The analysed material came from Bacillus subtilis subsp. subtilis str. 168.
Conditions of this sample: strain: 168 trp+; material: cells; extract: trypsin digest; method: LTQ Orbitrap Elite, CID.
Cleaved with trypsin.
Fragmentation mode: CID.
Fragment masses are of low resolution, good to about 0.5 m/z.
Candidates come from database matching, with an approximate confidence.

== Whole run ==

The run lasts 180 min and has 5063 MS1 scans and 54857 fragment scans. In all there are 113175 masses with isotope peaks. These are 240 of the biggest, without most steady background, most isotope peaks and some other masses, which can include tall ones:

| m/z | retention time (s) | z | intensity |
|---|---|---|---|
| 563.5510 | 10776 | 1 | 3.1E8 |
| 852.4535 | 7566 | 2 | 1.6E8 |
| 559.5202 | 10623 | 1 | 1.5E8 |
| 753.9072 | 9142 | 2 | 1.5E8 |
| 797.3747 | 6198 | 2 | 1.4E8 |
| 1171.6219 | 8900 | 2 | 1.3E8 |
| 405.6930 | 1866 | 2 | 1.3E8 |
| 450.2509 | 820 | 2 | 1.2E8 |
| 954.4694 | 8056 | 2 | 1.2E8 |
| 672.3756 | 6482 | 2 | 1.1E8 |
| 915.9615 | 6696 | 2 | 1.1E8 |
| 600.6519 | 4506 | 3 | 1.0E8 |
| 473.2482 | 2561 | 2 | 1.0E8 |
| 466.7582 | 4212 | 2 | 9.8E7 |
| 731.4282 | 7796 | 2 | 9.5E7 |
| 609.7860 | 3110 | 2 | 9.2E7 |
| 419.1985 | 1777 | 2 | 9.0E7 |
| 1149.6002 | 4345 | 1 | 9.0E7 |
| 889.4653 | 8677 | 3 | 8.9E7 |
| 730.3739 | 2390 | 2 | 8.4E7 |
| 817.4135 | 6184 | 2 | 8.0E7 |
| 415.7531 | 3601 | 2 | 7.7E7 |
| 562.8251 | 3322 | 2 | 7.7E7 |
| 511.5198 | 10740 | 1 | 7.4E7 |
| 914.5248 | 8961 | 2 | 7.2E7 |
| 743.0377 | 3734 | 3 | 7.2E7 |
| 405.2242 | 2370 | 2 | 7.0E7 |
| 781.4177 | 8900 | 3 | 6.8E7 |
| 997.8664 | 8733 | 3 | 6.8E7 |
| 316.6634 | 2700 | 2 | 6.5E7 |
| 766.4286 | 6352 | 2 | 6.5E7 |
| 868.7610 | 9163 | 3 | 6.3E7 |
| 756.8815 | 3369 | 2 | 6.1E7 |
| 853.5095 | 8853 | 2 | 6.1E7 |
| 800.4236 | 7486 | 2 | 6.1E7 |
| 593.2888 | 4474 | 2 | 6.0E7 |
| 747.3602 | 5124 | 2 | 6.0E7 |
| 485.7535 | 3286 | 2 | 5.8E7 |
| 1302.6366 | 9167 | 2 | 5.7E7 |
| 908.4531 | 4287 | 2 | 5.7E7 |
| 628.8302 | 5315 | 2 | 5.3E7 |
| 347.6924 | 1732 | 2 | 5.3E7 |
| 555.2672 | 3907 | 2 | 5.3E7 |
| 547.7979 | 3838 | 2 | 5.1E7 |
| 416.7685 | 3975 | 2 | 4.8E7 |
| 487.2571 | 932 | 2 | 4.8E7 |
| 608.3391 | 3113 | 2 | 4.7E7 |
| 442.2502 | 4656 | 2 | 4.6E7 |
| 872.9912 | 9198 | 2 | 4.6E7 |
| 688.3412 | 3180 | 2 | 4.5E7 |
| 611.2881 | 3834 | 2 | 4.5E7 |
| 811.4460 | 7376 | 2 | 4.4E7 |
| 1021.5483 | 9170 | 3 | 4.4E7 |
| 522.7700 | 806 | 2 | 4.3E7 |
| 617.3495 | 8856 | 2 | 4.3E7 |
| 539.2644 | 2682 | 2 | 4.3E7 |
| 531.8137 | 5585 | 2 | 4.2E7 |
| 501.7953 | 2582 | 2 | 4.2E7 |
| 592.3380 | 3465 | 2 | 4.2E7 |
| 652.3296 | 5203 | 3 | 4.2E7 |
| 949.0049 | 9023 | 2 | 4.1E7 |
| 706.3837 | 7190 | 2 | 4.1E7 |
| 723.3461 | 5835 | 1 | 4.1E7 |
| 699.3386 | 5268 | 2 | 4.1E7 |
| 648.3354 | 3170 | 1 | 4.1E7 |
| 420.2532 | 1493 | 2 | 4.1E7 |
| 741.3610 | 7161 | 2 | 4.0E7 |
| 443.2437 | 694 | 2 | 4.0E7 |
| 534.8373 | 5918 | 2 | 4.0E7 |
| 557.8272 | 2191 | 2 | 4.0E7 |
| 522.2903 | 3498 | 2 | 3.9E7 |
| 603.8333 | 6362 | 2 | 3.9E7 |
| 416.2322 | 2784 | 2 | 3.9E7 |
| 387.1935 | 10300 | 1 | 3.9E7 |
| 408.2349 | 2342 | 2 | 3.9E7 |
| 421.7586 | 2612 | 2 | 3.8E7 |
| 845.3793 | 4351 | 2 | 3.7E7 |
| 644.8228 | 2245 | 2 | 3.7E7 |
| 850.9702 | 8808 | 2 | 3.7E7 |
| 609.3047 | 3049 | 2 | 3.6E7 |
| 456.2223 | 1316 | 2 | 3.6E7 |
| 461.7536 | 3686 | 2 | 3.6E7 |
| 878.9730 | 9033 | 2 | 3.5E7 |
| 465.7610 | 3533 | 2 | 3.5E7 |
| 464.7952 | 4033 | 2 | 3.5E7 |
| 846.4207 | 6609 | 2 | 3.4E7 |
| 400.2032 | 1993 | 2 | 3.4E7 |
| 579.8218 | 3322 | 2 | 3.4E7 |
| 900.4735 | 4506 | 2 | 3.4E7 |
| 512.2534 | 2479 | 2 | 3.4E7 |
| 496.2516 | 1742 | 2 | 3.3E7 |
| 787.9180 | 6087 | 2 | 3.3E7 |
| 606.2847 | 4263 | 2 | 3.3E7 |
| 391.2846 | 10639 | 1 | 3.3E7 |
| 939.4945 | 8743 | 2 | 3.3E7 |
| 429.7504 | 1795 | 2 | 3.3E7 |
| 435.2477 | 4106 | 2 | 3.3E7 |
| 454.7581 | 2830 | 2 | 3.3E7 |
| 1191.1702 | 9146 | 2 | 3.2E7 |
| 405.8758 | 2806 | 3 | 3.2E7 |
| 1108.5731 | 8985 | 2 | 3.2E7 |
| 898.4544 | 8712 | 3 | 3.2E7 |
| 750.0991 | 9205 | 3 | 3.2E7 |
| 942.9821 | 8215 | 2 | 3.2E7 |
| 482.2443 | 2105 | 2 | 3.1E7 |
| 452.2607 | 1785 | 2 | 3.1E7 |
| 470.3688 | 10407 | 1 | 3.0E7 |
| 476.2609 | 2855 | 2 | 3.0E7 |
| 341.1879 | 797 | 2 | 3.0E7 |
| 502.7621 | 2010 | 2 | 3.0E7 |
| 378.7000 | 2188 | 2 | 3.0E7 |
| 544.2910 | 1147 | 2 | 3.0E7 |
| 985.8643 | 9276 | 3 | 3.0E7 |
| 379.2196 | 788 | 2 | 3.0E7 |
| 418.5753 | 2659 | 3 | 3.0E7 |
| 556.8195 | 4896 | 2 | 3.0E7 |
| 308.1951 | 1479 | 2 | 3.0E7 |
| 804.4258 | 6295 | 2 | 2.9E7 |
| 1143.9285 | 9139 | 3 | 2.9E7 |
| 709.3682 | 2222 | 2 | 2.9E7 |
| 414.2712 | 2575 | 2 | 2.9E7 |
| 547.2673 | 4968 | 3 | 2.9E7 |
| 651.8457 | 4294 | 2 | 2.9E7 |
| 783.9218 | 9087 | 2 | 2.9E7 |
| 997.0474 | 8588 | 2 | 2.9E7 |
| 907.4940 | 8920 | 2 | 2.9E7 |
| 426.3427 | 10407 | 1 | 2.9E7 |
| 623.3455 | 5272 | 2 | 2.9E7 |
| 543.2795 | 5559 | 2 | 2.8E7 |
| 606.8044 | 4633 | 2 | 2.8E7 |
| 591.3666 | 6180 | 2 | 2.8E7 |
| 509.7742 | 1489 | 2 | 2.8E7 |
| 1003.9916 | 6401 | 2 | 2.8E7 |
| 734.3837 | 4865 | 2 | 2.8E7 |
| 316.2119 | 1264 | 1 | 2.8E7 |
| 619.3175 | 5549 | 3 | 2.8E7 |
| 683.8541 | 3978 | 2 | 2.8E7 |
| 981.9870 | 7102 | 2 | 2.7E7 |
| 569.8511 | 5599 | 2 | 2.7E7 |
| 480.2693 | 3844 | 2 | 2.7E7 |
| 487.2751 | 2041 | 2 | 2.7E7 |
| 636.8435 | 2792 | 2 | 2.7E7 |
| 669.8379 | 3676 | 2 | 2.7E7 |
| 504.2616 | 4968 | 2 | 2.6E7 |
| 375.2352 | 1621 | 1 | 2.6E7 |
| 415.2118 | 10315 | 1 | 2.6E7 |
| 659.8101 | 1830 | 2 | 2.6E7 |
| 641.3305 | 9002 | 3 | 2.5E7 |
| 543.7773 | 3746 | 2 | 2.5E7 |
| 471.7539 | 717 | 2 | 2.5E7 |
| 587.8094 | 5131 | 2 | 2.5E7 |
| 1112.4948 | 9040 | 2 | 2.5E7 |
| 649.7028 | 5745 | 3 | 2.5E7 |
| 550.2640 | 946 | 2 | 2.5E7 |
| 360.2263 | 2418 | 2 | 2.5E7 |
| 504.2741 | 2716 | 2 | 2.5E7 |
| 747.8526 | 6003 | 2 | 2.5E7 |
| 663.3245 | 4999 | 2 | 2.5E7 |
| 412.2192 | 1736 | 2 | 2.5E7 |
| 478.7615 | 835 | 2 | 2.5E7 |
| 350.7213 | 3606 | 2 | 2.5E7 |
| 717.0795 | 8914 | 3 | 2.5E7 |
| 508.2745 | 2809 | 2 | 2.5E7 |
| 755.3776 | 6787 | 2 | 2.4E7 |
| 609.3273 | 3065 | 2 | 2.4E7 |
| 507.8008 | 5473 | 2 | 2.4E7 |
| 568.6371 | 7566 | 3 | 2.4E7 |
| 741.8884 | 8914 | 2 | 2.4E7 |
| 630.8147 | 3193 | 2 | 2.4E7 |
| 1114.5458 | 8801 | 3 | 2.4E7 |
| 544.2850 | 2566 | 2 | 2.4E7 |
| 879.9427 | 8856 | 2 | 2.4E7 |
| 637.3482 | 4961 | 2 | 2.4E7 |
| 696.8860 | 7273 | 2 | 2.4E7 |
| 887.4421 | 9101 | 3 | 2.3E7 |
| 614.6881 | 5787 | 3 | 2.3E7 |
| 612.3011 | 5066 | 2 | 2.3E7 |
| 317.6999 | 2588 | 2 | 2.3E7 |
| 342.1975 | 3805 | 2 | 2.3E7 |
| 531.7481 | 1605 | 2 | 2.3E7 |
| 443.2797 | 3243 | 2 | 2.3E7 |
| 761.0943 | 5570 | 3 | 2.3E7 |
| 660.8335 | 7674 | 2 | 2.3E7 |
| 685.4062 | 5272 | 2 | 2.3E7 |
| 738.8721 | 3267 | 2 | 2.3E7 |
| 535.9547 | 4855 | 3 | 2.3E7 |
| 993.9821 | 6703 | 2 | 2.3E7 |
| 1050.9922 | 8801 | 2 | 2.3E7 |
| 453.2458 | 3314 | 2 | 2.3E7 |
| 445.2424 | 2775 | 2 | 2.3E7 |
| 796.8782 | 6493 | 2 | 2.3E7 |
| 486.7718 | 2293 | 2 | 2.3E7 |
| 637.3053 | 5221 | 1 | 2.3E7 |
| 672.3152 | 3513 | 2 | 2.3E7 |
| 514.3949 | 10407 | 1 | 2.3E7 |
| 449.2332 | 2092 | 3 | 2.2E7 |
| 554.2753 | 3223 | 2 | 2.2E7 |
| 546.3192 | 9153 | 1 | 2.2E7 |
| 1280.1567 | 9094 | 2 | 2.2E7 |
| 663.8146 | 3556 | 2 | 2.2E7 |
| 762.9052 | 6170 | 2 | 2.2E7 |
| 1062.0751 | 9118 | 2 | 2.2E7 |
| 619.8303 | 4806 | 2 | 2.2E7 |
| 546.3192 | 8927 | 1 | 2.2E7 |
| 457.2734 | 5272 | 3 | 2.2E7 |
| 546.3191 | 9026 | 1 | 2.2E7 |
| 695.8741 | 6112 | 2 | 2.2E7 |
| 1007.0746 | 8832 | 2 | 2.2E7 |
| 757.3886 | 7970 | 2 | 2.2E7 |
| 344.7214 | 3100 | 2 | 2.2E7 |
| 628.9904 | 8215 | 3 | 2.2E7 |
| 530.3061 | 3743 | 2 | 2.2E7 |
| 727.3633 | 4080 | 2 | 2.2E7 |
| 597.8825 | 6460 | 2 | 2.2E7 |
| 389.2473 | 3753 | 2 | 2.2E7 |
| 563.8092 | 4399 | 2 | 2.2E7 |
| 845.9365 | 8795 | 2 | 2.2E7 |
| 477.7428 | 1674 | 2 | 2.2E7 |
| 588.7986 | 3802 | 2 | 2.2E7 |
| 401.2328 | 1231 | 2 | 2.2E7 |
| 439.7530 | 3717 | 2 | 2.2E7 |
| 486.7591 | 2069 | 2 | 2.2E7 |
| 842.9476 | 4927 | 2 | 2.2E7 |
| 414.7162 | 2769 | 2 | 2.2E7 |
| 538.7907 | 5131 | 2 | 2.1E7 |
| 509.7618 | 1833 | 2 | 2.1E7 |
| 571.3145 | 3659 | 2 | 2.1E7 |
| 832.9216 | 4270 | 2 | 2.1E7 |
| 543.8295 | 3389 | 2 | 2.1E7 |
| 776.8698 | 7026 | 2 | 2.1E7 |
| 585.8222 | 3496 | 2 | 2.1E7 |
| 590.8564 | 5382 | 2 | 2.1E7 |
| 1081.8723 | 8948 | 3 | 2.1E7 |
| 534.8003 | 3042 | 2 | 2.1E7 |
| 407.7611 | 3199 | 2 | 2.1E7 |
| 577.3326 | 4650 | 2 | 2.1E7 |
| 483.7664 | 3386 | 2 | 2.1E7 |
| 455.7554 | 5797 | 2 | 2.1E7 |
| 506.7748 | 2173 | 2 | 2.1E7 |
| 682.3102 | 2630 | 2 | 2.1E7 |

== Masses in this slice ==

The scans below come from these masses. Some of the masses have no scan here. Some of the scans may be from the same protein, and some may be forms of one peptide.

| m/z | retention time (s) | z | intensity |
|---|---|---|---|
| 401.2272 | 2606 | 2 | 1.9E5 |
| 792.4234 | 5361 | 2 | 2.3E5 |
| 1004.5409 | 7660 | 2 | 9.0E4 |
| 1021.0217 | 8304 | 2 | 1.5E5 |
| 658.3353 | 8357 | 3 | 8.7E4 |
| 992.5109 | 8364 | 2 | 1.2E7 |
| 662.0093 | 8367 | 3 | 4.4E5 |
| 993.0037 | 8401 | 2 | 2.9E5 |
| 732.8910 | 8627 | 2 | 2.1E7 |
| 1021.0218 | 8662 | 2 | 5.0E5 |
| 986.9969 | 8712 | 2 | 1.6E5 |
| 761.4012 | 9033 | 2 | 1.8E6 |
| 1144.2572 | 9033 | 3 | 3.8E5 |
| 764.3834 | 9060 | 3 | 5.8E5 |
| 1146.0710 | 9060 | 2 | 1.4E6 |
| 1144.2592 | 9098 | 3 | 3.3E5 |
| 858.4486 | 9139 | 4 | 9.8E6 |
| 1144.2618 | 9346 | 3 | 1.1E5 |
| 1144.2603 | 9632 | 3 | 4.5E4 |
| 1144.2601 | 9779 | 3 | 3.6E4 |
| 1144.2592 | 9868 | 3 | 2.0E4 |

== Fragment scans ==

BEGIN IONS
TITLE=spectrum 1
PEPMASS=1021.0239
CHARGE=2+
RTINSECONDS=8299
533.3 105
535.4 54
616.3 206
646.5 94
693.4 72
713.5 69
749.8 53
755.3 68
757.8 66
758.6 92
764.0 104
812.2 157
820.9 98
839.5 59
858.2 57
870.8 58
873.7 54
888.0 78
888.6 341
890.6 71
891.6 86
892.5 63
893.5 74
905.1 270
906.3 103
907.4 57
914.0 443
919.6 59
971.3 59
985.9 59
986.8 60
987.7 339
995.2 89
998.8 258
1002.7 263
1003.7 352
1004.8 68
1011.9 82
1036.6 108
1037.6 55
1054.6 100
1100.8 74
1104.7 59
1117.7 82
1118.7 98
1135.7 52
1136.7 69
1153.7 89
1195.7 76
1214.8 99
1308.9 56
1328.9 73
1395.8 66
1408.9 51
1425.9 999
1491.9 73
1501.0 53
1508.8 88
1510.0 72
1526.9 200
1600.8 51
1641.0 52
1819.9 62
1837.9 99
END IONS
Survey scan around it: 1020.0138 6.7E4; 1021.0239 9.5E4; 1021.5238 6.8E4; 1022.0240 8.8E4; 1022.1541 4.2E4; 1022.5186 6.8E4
Peptide candidates: {"DVWNTPNNIVNQLSE(+57.02)LK": 0.40, "DVWNTPNNIVNQLSELK(+57.02)": 0.30, "something unlisted": 0.30}
These differ only in where the modification sits.
Ion assignments, assuming the first:
533.3 → y4
646.5 → y5
888.6 → y7
987.7 → y8
1100.8 → y9
1214.8 → y10
1328.9 → y11
1425.9 → y12
1526.9 → y13
764.0 → y13++
1641.0 → y14
820.9 → y14++
914.0 → y15++
616.3 → b5
1054.6 → b9
1153.7 → b10
1395.8 → b12
1508.8 → b13
1408.9 → y12-NH3
812.2 → y14-H2O++
905.1 → y15-H2O++
1036.6 → b9-H2O
1135.7 → b10-H2O
1136.7 → b10-NH3
1491.9 → b13-NH3

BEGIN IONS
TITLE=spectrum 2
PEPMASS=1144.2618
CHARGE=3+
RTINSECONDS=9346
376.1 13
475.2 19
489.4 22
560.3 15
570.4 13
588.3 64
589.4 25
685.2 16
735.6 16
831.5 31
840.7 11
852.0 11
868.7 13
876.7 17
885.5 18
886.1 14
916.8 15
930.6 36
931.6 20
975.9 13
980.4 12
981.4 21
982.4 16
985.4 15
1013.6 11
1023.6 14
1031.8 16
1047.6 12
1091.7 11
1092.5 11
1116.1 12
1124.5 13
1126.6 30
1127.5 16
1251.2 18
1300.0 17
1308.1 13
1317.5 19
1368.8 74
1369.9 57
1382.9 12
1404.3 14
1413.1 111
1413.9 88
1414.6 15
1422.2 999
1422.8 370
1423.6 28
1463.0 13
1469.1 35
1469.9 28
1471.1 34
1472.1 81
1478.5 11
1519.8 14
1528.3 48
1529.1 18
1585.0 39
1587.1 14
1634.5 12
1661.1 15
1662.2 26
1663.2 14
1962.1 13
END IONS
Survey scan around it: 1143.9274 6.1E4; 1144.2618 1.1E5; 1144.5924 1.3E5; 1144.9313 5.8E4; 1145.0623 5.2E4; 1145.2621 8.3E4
Peptide candidates: {"FDILVPITEFDRDVWN(+0.98)TPNNIVNQLSELK": 0.35, "something unlisted": 0.65}
Ion assignments:
930.6 → y8
1368.8 → y12
1472.1 → y25++
1528.3 → y26++
489.4 → b4
588.3 → b5
981.4 → b16++
1422.2 → y24++ or b24++
931.6 → y8 M+1
1369.9 → y12 M+1

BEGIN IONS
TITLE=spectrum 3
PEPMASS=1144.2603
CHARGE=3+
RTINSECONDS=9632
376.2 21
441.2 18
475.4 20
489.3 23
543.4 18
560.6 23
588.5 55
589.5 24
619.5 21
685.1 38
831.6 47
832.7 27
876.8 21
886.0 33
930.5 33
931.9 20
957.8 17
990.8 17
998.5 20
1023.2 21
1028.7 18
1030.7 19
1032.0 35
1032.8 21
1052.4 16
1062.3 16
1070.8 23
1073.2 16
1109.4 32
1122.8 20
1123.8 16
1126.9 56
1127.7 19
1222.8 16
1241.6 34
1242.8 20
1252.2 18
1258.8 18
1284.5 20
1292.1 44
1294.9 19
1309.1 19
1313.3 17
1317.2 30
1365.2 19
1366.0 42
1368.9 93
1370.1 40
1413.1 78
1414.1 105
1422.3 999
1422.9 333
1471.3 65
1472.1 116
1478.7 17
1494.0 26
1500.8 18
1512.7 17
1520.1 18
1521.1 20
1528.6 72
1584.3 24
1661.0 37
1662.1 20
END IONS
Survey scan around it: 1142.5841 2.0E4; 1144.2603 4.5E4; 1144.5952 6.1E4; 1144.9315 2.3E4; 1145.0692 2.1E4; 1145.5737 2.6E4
Peptide candidates: {"FDILVPITEFDRDVWN(+0.98)TPNNIVNQLSELK": 0.65, "FDILVPITEFDRDVWNTPNN(+0.98)IVNQLSELK": 0.10, "FDILVPITEFDRDVWNTPN(+0.98)NIVNQLSELK": 0.10, "something unlisted": 0.15}
These differ only in where the modification sits.
Ion assignments, assuming the first:
831.6 → y7
930.5 → y8
1368.9 → y12
685.1 → y12++
886.0 → y15++
1317.2 → y22++
1472.1 → y25++
1528.6 → y26++
376.2 → b3
588.5 → b5
1028.7 → b9
1661.0 → b14
1032.0 → b17++
1414.1 → y24-NH3++
1023.2 → b17-H2O++
832.7 → y7 M+1
1662.1 → b14 M+1

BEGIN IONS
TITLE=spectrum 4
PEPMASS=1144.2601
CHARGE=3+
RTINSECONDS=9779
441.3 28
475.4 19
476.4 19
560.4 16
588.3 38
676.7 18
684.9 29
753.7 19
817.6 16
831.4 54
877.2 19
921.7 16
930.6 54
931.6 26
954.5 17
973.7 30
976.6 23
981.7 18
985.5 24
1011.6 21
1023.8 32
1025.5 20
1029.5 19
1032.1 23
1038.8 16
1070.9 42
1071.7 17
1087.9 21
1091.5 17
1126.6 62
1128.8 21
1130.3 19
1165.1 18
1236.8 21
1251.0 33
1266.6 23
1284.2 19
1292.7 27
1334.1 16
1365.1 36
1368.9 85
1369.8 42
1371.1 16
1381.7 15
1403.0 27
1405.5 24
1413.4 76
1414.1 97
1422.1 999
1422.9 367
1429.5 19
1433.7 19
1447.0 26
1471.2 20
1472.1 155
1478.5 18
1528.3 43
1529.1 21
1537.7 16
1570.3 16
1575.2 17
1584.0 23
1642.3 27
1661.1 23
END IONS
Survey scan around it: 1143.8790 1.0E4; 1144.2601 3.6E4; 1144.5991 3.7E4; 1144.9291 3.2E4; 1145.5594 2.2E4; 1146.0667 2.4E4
Peptide candidates: {"FDILVPITEFDRDVWN(+0.98)TPNNIVNQLSELK": 0.45, "FDILVPITEFDRDVWNTPNN(+0.98)IVNQLSELK": 0.15, "FDILVPITEFDRDVWNTPN(+0.98)NIVNQLSELK": 0.15, "something unlisted": 0.25}
These differ only in where the modification sits.
Ion assignments, assuming the first:
831.4 → y7
930.6 → y8
1368.9 → y12
684.9 → y12++
1266.6 → y21++
1472.1 → y25++
1528.3 → y26++
588.3 → b5
1447.0 → b12
1661.1 → b14
1032.1 → b17++
1251.0 → b21++
1414.1 → y24-NH3++
1422.1 → y24++ or b24++
931.6 → y8 M+1
1369.8 → y12 M+1

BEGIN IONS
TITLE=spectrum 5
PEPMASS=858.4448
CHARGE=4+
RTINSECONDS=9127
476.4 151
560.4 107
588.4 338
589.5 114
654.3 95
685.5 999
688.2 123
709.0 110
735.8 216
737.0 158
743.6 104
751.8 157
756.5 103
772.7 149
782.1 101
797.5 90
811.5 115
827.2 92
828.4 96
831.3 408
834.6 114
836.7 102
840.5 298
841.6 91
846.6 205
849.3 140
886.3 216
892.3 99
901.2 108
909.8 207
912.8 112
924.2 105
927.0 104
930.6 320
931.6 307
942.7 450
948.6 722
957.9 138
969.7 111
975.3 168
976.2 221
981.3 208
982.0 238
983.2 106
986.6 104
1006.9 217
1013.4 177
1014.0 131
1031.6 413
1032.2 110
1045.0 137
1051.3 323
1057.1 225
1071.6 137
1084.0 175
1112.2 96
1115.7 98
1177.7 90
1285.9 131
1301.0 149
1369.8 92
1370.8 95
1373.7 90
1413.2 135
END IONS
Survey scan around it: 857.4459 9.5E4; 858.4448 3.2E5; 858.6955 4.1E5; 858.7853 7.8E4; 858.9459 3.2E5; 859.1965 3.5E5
Peptide candidates: {"FDILVPITEFDRDVWNTPN(+0.98)NIVNQLSELK": 0.40, "FDILVPITEFDRDVWNTPNN(+0.98)IVNQLSELK": 0.35, "FDILVPITEFDRDVWN(+0.98)TPNNIVNQLSELK": 0.05, "something unlisted": 0.20}
These differ only in where the modification sits.
Ion assignments, assuming the first:
476.4 → y4
930.6 → y8
1369.8 → y12
886.3 → y15++
1373.7 → y23++
948.6 → y24+++
588.4 → b5
685.5 → b6
831.3 → b14++
924.2 → b15++
981.3 → b16++
1031.6 → b17++
1301.0 → b22++
560.4 → a5
1370.8 → y12 M+1

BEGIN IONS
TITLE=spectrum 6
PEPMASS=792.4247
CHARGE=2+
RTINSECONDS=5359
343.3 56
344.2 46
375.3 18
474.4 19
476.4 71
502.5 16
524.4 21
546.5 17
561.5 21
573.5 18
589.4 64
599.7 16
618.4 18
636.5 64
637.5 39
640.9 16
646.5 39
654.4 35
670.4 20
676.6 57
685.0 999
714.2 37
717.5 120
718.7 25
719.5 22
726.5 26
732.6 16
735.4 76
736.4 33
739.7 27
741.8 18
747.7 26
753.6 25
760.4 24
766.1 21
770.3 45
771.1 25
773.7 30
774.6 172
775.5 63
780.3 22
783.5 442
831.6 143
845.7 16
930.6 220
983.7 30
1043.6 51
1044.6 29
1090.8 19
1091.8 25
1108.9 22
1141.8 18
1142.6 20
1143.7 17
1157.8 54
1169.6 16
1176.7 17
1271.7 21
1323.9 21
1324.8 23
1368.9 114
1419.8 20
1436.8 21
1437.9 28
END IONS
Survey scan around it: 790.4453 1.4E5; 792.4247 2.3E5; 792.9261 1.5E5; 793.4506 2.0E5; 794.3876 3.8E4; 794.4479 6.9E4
Peptide candidates: {"NTPNNIVNQLSELK": 0.99}
Ion assignments:
476.4 → y4
589.4 → y5
717.5 → y6
831.6 → y7
930.6 → y8
1043.6 → y9
1157.8 → y10
1271.7 → y11
1368.9 → y12
685.0 → y12++
654.4 → b6
753.6 → b7
1324.8 → b12
1437.9 → b13
524.4 → b5-NH3
1091.8 → b10-NH3
1419.8 → b13-H2O
783.5 → prec-H2O++
718.7 → y6 M+1
1044.6 → y9 M+1

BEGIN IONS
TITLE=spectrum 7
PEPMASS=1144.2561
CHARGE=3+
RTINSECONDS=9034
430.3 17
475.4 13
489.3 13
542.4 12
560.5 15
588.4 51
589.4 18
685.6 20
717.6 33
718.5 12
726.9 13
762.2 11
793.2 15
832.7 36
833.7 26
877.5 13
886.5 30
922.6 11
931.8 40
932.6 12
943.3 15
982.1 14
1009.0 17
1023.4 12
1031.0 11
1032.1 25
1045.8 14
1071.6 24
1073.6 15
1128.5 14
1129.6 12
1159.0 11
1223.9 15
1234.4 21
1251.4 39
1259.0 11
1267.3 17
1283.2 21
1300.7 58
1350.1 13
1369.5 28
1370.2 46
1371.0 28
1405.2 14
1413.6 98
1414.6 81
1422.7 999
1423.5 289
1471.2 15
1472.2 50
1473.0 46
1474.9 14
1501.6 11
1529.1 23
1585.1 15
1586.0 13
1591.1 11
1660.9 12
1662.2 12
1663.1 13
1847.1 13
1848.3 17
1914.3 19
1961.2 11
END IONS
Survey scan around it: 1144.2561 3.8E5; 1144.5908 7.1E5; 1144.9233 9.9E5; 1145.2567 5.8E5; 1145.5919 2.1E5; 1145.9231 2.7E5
Peptide candidates: {"FDILVPITEFDRDVWNTPNNIVN(+0.98)QLSELK": 0.30, "FDILVPITEFDRDVWNTPNN(+0.98)IVNQLSELK": 0.30, "FDILVPITEFDRDVWNTPN(+0.98)NIVNQLSELK": 0.15, "FDILVPITEFDRDVWNTPNNIVNQ(+0.98)LSELK": 0.10}
These differ only in where the modification sits.
Ion assignments, assuming the first:
717.6 → y6
832.7 → y7
931.8 → y8
1472.2 → y25++
588.4 → b5
1413.6 → y24-H2O++ or b24-NH3++
718.5 → y6 M+1
932.6 → y8 M+1

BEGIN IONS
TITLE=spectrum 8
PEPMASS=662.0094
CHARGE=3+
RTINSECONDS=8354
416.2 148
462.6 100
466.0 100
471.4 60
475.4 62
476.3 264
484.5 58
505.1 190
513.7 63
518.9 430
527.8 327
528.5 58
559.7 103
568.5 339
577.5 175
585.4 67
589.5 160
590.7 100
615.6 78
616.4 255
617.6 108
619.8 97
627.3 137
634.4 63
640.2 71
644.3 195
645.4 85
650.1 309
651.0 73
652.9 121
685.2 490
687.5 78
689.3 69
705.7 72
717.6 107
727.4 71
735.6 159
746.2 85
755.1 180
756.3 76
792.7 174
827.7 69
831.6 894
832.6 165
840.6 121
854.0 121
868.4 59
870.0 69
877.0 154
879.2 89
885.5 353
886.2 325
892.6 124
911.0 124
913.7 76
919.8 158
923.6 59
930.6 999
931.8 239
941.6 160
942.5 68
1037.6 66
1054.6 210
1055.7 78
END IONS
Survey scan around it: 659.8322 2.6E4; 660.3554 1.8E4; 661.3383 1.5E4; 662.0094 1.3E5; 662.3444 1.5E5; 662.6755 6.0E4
Compared with scan 6, this peptide measures about 400.17 Da heavier. The peaks in common include scan 6's y4, y5, y6, y7, y8 and y12++. Moved by the same mass: that scan's b6 to 1054.6 (b9 here).
Peptide candidates: {"DVWNTPNNIVNQLSELK": 0.99}
Ion assignments:
476.3 → y4
589.5 → y5
717.6 → y6
831.6 → y7
930.6 → y8
466.0 → y8++
685.2 → y12++
735.6 → y13++
792.7 → y14++
885.5 → y15++
616.4 → b5
941.6 → b8
471.4 → b8++
1054.6 → b9
527.8 → b9++
577.5 → b10++
634.4 → b11++
755.1 → b13++
919.8 → b16++
923.6 → b8-H2O
518.9 → b9-H2O++
568.5 → b10-H2O++
746.2 → b13-H2O++
854.0 → b15-H2O++
617.6 → b5 M+1
832.6 → y7 M+1
931.8 → y8 M+1
942.5 → b8 M+1
1055.7 → b9 M+1

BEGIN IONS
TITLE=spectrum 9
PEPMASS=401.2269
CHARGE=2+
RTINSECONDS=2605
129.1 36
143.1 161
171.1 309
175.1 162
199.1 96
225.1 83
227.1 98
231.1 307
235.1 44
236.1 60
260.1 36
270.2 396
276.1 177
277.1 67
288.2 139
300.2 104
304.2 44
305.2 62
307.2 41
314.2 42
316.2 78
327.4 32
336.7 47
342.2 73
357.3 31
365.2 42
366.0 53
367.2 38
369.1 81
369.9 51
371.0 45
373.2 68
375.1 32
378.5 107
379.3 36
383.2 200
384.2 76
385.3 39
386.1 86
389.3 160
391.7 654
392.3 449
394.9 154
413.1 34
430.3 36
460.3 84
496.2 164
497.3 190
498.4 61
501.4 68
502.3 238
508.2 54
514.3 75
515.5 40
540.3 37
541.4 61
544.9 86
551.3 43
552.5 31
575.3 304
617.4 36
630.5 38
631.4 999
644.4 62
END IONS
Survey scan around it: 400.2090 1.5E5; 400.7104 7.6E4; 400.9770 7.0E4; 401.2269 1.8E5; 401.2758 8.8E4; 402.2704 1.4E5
Peptide candidates: {"AVEVDLR": 0.60, "something unlisted": 0.40}
Ion assignments:
175.1 → y1
288.2 → y2
502.3 → y4
631.4 → y5
171.1 → b2
300.2 → b3
514.3 → b5
270.2 → y2-H2O
496.2 → b5-H2O
143.1 → a2
392.3 → prec-H2O++

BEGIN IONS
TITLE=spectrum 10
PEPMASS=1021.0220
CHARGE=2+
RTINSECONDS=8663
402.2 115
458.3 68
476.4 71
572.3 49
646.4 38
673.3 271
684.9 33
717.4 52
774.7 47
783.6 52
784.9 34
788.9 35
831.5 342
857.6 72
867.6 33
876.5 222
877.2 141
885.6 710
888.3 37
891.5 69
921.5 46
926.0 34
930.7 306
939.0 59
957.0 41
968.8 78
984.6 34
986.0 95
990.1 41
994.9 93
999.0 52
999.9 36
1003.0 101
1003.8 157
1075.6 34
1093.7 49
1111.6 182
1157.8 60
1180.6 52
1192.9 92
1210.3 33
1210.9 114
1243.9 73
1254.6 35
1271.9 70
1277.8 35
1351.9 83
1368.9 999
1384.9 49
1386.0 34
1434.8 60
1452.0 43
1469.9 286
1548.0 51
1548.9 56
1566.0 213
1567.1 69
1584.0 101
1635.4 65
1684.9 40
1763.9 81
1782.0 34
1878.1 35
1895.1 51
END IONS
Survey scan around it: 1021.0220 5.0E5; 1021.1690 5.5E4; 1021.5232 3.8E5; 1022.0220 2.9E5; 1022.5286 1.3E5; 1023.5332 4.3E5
Against scan 8, this peptide measures about 57.02 Da heavier. Shared peaks include scan 8's y4, y6, y7, y8 and y15++. Moved by the same mass: that scan's b5 to 673.3, b9 to 1111.6.
Peptide candidates: {"(+57.02)-DVWNTPNNIVNQLSELK": 0.70, "something unlisted": 0.30}
Ion assignments:
476.4 → y4
717.4 → y6
831.5 → y7
930.7 → y8
1157.8 → y10
1271.9 → y11
1368.9 → y12
1469.9 → y13
1584.0 → y14
885.6 → y15++
458.3 → b3
572.3 → b4
673.3 → b5
1111.6 → b9
1210.9 → b10
1566.0 → b13
1782.0 → b15
1895.1 → b16
1351.9 → y12-NH3
1452.0 → y13-H2O
876.5 → y15-H2O++
867.6 → b7-NH3
1093.7 → b9-H2O
1434.8 → b12-H2O
1548.0 → b13-H2O
1548.9 → b13-NH3
1763.9 → b15-H2O
1878.1 → b16-NH3
1567.1 → b13 M+1

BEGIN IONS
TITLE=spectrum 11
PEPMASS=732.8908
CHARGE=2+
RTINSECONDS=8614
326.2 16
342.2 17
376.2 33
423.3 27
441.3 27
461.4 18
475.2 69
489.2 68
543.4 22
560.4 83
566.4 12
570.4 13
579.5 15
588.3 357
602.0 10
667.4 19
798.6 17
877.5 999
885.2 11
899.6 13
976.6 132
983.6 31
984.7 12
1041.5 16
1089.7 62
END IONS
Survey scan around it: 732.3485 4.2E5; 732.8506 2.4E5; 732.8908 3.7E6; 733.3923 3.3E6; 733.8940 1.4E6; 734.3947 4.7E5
Peptide candidates: {"FDILVPITEFDR": 0.99}
Ion assignments:
877.5 → y7
976.6 → y8
1089.7 → y9
376.2 → b3
489.2 → b4
588.3 → b5
798.6 → b7
899.6 → b8
570.4 → b5-H2O
560.4 → a5

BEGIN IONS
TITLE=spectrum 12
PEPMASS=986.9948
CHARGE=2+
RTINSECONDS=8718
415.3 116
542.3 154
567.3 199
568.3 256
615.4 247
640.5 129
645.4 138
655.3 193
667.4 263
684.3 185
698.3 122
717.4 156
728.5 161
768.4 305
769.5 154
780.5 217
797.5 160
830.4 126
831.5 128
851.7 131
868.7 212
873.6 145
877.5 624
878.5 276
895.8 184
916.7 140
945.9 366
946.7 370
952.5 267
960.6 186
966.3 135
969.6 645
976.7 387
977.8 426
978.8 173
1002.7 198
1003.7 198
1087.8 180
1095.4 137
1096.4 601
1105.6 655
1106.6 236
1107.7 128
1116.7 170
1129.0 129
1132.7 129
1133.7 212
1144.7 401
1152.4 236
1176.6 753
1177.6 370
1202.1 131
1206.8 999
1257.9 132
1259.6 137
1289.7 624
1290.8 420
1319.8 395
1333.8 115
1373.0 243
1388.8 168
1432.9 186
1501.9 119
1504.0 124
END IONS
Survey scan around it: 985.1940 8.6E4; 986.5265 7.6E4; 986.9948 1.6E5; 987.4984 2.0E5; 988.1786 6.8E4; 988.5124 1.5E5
Peptide candidates: {"QEVLDVLAEVC(+57.02)QDDIVK": 0.99}
Ion assignments:
717.4 → y6
877.5 → y7
976.7 → y8
1105.6 → y9
1176.6 → y10
1289.7 → y11
645.4 → y11++
1388.8 → y12
684.3 → b6
797.5 → b7
567.3 → b5-H2O
568.3 → b5-NH3
667.4 → b6-NH3
780.5 → b7-NH3
977.8 → prec-H2O++
878.5 → y7 M+1
1106.6 → y9 M+1
1177.6 → y10 M+1
1290.8 → y11 M+1

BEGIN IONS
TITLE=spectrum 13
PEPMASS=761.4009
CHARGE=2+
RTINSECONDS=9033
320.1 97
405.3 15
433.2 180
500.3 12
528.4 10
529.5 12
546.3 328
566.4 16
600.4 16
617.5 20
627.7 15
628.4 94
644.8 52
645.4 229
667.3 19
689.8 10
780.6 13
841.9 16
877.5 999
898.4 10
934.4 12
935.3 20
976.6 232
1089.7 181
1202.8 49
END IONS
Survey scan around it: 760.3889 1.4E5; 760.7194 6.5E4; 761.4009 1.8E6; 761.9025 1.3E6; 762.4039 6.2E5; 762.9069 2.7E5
Against scan 11, this peptide measures about 57.02 Da heavier. Recurring here: scan 11's y7, y8 and y9. Shifted by that mass: scan 11's b3 to 433.2, b4 to 546.3, b5 to 645.4.
Peptide candidates: {"(+57.02)-FDILVPITEFDR": 0.60, "FD(+57.02)ILVPITEFDR": 0.10, "something unlisted": 0.30}
These differ only in where the modification sits.
Ion assignments, assuming the first:
566.4 → y4
877.5 → y7
976.6 → y8
1089.7 → y9
1202.8 → y10
320.1 → b2
433.2 → b3
546.3 → b4
645.4 → b5
628.4 → b5-NH3
617.5 → a5

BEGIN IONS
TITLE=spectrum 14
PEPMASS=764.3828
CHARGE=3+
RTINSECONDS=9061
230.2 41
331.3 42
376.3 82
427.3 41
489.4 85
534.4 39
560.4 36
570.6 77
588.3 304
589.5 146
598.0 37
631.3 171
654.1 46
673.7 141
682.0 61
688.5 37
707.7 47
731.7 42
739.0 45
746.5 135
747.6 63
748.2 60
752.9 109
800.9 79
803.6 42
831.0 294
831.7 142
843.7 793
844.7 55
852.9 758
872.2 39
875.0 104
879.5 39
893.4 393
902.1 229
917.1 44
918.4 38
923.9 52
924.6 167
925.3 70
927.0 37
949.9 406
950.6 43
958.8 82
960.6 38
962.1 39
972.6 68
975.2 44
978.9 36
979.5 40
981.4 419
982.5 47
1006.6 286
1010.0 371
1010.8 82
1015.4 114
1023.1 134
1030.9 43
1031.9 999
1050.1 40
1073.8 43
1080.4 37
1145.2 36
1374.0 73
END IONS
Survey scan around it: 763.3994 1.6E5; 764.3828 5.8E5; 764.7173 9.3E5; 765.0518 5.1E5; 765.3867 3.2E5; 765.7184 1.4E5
Peptide candidates: {"FDILVPITEFDRDVWNTPN": 0.99}
Ion assignments:
230.2 → y2
331.3 → y3
631.3 → y5
852.9 → y14++
902.1 → y15++
958.8 → y16++
1015.4 → y17++
376.3 → b3
489.4 → b4
831.0 → b14++
981.4 → b16++
1031.9 → b17++
427.3 → y4-H2O
843.7 → y14-H2O++
588.3 → b10++ or b5

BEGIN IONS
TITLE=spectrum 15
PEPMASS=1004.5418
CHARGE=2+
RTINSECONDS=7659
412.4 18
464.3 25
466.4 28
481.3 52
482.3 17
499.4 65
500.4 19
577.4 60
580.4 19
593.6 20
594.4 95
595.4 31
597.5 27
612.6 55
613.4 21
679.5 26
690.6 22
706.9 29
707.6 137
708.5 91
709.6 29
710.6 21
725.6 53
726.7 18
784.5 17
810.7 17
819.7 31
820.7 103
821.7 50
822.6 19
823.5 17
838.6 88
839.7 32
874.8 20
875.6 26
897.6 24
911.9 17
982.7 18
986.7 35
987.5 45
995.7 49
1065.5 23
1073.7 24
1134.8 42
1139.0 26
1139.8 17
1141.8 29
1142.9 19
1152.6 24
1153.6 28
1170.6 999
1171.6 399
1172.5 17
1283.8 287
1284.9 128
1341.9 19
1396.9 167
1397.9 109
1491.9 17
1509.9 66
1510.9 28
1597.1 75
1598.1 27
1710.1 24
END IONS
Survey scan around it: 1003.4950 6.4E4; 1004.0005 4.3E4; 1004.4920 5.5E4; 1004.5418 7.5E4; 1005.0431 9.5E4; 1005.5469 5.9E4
Peptide candidates: {"QGLISIIIPSYNEGYNVK": 0.99}
Ion assignments:
580.4 → y5
986.7 → y8
1073.7 → y9
1170.6 → y10
1283.8 → y11
1396.9 → y12
1509.9 → y13
1597.1 → y14
1710.1 → y15
412.4 → b4
499.4 → b5
612.6 → b6
725.6 → b7
838.6 → b8
1152.6 → y10-H2O
1153.6 → y10-NH3
1491.9 → y13-H2O
481.3 → b5-H2O
594.4 → b6-H2O
707.6 → b7-H2O
820.7 → b8-H2O
995.7 → prec-H2O++
500.4 → b5 M+1
613.4 → b6 M+1
726.7 → b7 M+1
839.7 → b8 M+1
1171.6 → y10 M+1
1284.9 → y11 M+1
1397.9 → y12 M+1
1510.9 → y13 M+1
1598.1 → y14 M+1

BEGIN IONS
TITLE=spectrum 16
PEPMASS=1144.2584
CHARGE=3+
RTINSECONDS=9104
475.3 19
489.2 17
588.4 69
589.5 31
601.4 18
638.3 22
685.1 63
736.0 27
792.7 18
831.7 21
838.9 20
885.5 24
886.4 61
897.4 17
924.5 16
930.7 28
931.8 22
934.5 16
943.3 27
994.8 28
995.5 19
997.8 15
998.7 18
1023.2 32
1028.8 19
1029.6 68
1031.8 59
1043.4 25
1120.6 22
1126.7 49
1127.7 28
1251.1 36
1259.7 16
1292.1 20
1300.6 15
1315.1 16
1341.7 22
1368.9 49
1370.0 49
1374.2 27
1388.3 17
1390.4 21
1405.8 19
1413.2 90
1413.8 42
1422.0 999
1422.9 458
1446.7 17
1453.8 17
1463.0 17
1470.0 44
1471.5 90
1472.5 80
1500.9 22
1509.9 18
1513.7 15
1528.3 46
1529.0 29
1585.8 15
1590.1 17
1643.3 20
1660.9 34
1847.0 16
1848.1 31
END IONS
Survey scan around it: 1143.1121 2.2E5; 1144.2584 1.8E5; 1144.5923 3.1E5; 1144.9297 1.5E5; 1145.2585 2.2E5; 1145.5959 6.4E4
Peptide candidates: {"FDILVPITEFDRDVWNTPNN(+0.98)IVNQLSELK": 0.30, "FDILVPITEFDRDVWNTPN(+0.98)NIVNQLSELK": 0.30, "FDILVPITEFDRDVWN(+0.98)TPNNIVNQLSELK": 0.20, "something unlisted": 0.20}
These differ only in where the modification sits.
Ion assignments, assuming the first:
930.7 → y8
1370.0 → y12
736.0 → y13++
886.4 → y15++
1374.2 → y23++
1471.5 → y25++
1528.3 → y26++
588.4 → b5
1660.9 → b14
1847.0 → b15
1031.8 → b17++
1251.1 → b21++
1422.0 → b24++

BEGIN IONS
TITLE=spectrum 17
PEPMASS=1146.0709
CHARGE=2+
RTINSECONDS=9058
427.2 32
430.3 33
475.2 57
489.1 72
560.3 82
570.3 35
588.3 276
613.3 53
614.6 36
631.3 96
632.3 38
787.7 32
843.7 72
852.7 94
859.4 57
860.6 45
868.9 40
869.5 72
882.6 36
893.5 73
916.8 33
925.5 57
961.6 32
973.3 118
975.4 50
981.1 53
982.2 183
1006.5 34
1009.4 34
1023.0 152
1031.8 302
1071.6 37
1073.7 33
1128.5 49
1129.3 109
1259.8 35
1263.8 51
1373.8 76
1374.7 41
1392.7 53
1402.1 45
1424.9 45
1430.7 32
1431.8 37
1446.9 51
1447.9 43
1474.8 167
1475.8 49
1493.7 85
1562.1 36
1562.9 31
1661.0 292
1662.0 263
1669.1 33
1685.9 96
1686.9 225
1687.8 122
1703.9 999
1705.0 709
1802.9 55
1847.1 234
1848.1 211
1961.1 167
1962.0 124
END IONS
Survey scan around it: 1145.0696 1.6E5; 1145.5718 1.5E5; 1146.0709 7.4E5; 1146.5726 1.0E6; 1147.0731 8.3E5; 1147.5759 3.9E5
The same neutral mass as scan 14, in a different charge state and at about the same time. The peaks in common include scan 14's b17++, y5 and y14++.
Peptide candidates: {"FDILVPITEFDRDVWNTPN": 0.99}
Ion assignments:
631.3 → y5
1263.8 → y10
1392.7 → y11
1493.7 → y12
1703.9 → y14
852.7 → y14++
1802.9 → y15
588.3 → b5
1446.9 → b12
1661.0 → b14
1847.1 → b15
1961.1 → b16
1031.8 → b17++
427.2 → y4-H2O
613.3 → y5-H2O
1685.9 → y14-H2O
1686.9 → y14-NH3
570.3 → b5-H2O
882.6 → b8-NH3
560.3 → a5
632.3 → y5 M+1
1447.9 → b12 M+1
1662.0 → b14 M+1
1687.8 → y14-NH3 M+1
1705.0 → y14 M+1
1848.1 → b15 M+1
1962.0 → b16 M+1

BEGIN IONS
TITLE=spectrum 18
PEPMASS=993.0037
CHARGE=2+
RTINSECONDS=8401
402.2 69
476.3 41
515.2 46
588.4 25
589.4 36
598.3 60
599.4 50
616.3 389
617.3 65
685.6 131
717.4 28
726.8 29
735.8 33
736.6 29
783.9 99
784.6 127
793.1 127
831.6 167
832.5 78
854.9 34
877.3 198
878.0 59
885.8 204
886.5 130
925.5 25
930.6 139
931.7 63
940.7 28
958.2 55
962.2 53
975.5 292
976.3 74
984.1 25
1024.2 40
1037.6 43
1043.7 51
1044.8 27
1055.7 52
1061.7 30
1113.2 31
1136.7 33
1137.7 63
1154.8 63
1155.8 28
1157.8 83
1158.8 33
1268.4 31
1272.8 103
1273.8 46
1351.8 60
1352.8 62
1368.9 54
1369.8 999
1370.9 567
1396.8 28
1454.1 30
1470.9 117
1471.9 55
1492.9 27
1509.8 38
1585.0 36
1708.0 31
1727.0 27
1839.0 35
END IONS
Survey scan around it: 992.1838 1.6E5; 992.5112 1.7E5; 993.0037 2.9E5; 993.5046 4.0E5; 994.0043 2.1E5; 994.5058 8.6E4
Compared with scan 8, this peptide measures about 0.99 Da heavier. The peaks in common include that scan's y4, y5, y6, y7, y8, y12++, y14++ and y15++.
Peptide candidates: {"DVWNTPN(+0.98)NIVNQLSELK": 0.50, "DVWNTPNN(+0.98)IVNQLSELK": 0.45}
These differ only in where the modification sits.
Ion assignments, assuming the first:
476.3 → y4
589.4 → y5
717.4 → y6
831.6 → y7
930.6 → y8
1043.7 → y9
1157.8 → y10
1272.8 → y11
1369.8 → y12
685.6 → y12++
1470.9 → y13
1585.0 → y14
793.1 → y14++
885.8 → y15++
616.3 → b5
1055.7 → b9
1396.8 → b12
1509.8 → b13
1839.0 → b16
1351.8 → y12-H2O
1352.8 → y12-NH3
783.9 → y14-H2O++
877.3 → y15-H2O++
598.3 → b5-H2O
925.5 → b8-NH3
1037.6 → b9-H2O
1136.7 → b10-H2O
1137.7 → b10-NH3
1492.9 → b13-NH3
1708.0 → b15-H2O
588.4 → a5
984.1 → prec-H2O++
617.3 → b5 M+1
832.5 → y7 M+1
931.7 → y8 M+1
1044.8 → y9 M+1
1158.8 → y10 M+1
1273.8 → y11 M+1
1370.9 → y12 M+1
1471.9 → y13 M+1

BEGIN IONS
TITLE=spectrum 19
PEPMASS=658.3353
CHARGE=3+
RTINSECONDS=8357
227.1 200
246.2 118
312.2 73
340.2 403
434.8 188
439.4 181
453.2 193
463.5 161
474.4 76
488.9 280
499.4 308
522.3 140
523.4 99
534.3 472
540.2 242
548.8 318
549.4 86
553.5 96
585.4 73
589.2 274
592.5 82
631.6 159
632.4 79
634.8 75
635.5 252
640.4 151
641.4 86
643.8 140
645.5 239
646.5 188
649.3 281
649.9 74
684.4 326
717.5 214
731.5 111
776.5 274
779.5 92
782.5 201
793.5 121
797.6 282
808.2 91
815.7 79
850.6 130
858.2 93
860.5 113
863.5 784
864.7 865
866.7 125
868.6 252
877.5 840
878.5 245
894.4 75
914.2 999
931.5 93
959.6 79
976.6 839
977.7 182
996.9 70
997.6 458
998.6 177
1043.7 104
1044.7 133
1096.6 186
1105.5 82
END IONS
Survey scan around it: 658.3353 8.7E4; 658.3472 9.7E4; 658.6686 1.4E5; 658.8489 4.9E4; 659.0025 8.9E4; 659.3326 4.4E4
The same neutral mass as scan 12, in a different charge state, but 6 min earlier. The peaks in common include that scan's b6, b7, y6, y7, y8, y9 and y11++.
Peptide candidates: {"QEVLDVLAEVC(+57.02)QDDIVK": 0.99}
Ion assignments:
246.2 → y2
474.4 → y4
717.5 → y6
877.5 → y7
439.4 → y7++
976.6 → y8
488.9 → y8++
1105.5 → y9
553.5 → y9++
645.5 → y11++
585.4 → b5
684.4 → b6
797.6 → b7
868.6 → b8
434.8 → b8++
997.6 → b9
499.4 → b9++
1096.6 → b10
548.8 → b10++
808.2 → b14++
864.7 → b15++
914.2 → b16++
860.5 → y7-NH3
959.6 → y8-NH3
340.2 → b3-NH3
779.5 → b7-H2O
878.5 → y7 M+1
977.7 → y8 M+1
998.6 → b9 M+1

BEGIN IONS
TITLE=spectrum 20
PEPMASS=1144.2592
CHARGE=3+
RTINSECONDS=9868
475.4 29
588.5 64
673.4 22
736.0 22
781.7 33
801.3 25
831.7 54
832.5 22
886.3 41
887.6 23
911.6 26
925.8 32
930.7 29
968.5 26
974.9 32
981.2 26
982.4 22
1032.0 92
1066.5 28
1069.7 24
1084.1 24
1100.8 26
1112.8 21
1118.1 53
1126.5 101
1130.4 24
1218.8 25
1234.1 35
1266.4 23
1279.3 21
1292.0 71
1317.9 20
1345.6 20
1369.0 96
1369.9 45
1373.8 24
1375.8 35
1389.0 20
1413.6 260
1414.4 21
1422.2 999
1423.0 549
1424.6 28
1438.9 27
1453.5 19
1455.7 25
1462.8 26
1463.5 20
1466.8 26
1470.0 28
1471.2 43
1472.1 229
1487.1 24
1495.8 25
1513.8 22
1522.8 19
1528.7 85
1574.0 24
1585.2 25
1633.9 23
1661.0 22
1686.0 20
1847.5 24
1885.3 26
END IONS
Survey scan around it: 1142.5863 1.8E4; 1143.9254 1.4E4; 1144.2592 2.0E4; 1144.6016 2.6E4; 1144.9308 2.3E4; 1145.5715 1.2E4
Peptide candidates: {"FDILVPITEFDRDVWN(+0.98)TPNNIVNQLSELK": 0.30, "FDILVPITEFDRDVWNTPNN(+0.98)IVNQLSELK": 0.25, "FDILVPITEFDRDVWNTPN(+0.98)NIVNQLSELK": 0.20, "FDILVPITEFDRDVWNTPNNIVN(+0.98)QLSELK": 0.05, "something unlisted": 0.20}
These differ only in where the modification sits.
Ion assignments, assuming the first:
831.7 → y7
930.7 → y8
1369.0 → y12
1470.0 → y13
886.3 → y15++
1373.8 → y23++
1472.1 → y25++
1528.7 → y26++
588.5 → b5
1661.0 → b14
1032.0 → b17++
1413.6 → y24-H2O++ or b24-NH3++
1422.2 → b24++ or y24++
832.5 → y7 M+1
1369.9 → y12 M+1

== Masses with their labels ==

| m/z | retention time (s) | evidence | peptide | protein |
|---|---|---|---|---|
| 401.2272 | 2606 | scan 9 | AVEVDLR (uncertain) | csbB, if the peptide is right |
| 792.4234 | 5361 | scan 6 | NTPNNIVNQLSELK | dltC |
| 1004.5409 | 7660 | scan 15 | QGLISIIIPSYNEGYNVK | csbB |
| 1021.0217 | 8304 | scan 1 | DVWNTPNNIVNQLSE(+57.02)LK (only a guess) | dltC, if the peptide is right |
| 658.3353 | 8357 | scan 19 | QEVLDVLAEVC(+57.02)QDDIVK | dltC |
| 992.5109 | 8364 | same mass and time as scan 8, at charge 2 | DVWNTPNNIVNQLSELK | dltC |
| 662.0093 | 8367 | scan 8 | DVWNTPNNIVNQLSELK | dltC |
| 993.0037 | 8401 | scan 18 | DVWNTPN(+0.98)NIVNQLSELK (site uncertain) | dltC |
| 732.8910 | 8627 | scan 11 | FDILVPITEFDR | dltC |
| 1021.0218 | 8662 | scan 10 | (+57.02)-DVWNTPNNIVNQLSELK (uncertain) | dltC, if the peptide is right |
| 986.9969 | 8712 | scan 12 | QEVLDVLAEVC(+57.02)QDDIVK | dltC |
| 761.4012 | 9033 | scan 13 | (+57.02)-FDILVPITEFDR (uncertain) | dltC, if the peptide is right |
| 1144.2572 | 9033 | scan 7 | FDILVPITEFDRDVWNTPNNIVN(+0.98)QLSELK (site uncertain) | dltC |
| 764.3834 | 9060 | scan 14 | FDILVPITEFDRDVWNTPN | dltC |
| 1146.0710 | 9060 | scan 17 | FDILVPITEFDRDVWNTPN | dltC |
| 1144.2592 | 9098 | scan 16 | FDILVPITEFDRDVWNTPNN(+0.98)IVNQLSELK (site uncertain) | dltC |
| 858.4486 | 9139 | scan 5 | FDILVPITEFDRDVWNTPN(+0.98)NIVNQLSELK (only a guess) | dltC, if the peptide is right |
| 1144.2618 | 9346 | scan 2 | FDILVPITEFDRDVWN(+0.98)TPNNIVNQLSELK (only a guess) | dltC, if the peptide is right |
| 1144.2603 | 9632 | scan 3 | FDILVPITEFDRDVWN(+0.98)TPNNIVNQLSELK (site uncertain) | dltC |
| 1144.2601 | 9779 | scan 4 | FDILVPITEFDRDVWN(+0.98)TPNNIVNQLSELK (only a guess) | dltC, if the peptide is right |
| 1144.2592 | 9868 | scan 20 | FDILVPITEFDRDVWN(+0.98)TPNNIVNQLSELK (only a guess) | dltC, if the peptide is right |

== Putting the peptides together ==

- Scans 3, 6, 7, 8, 11, 12, 14, 16, 17, 18 and 19: 6 peptides of D-alanyl carrier protein (dltC, P39579). These scans cover residues 5-21 and 50-78 of its 78 residues. Scans 1, 2, 4, 5, 10, 13 and 20 may belong here too.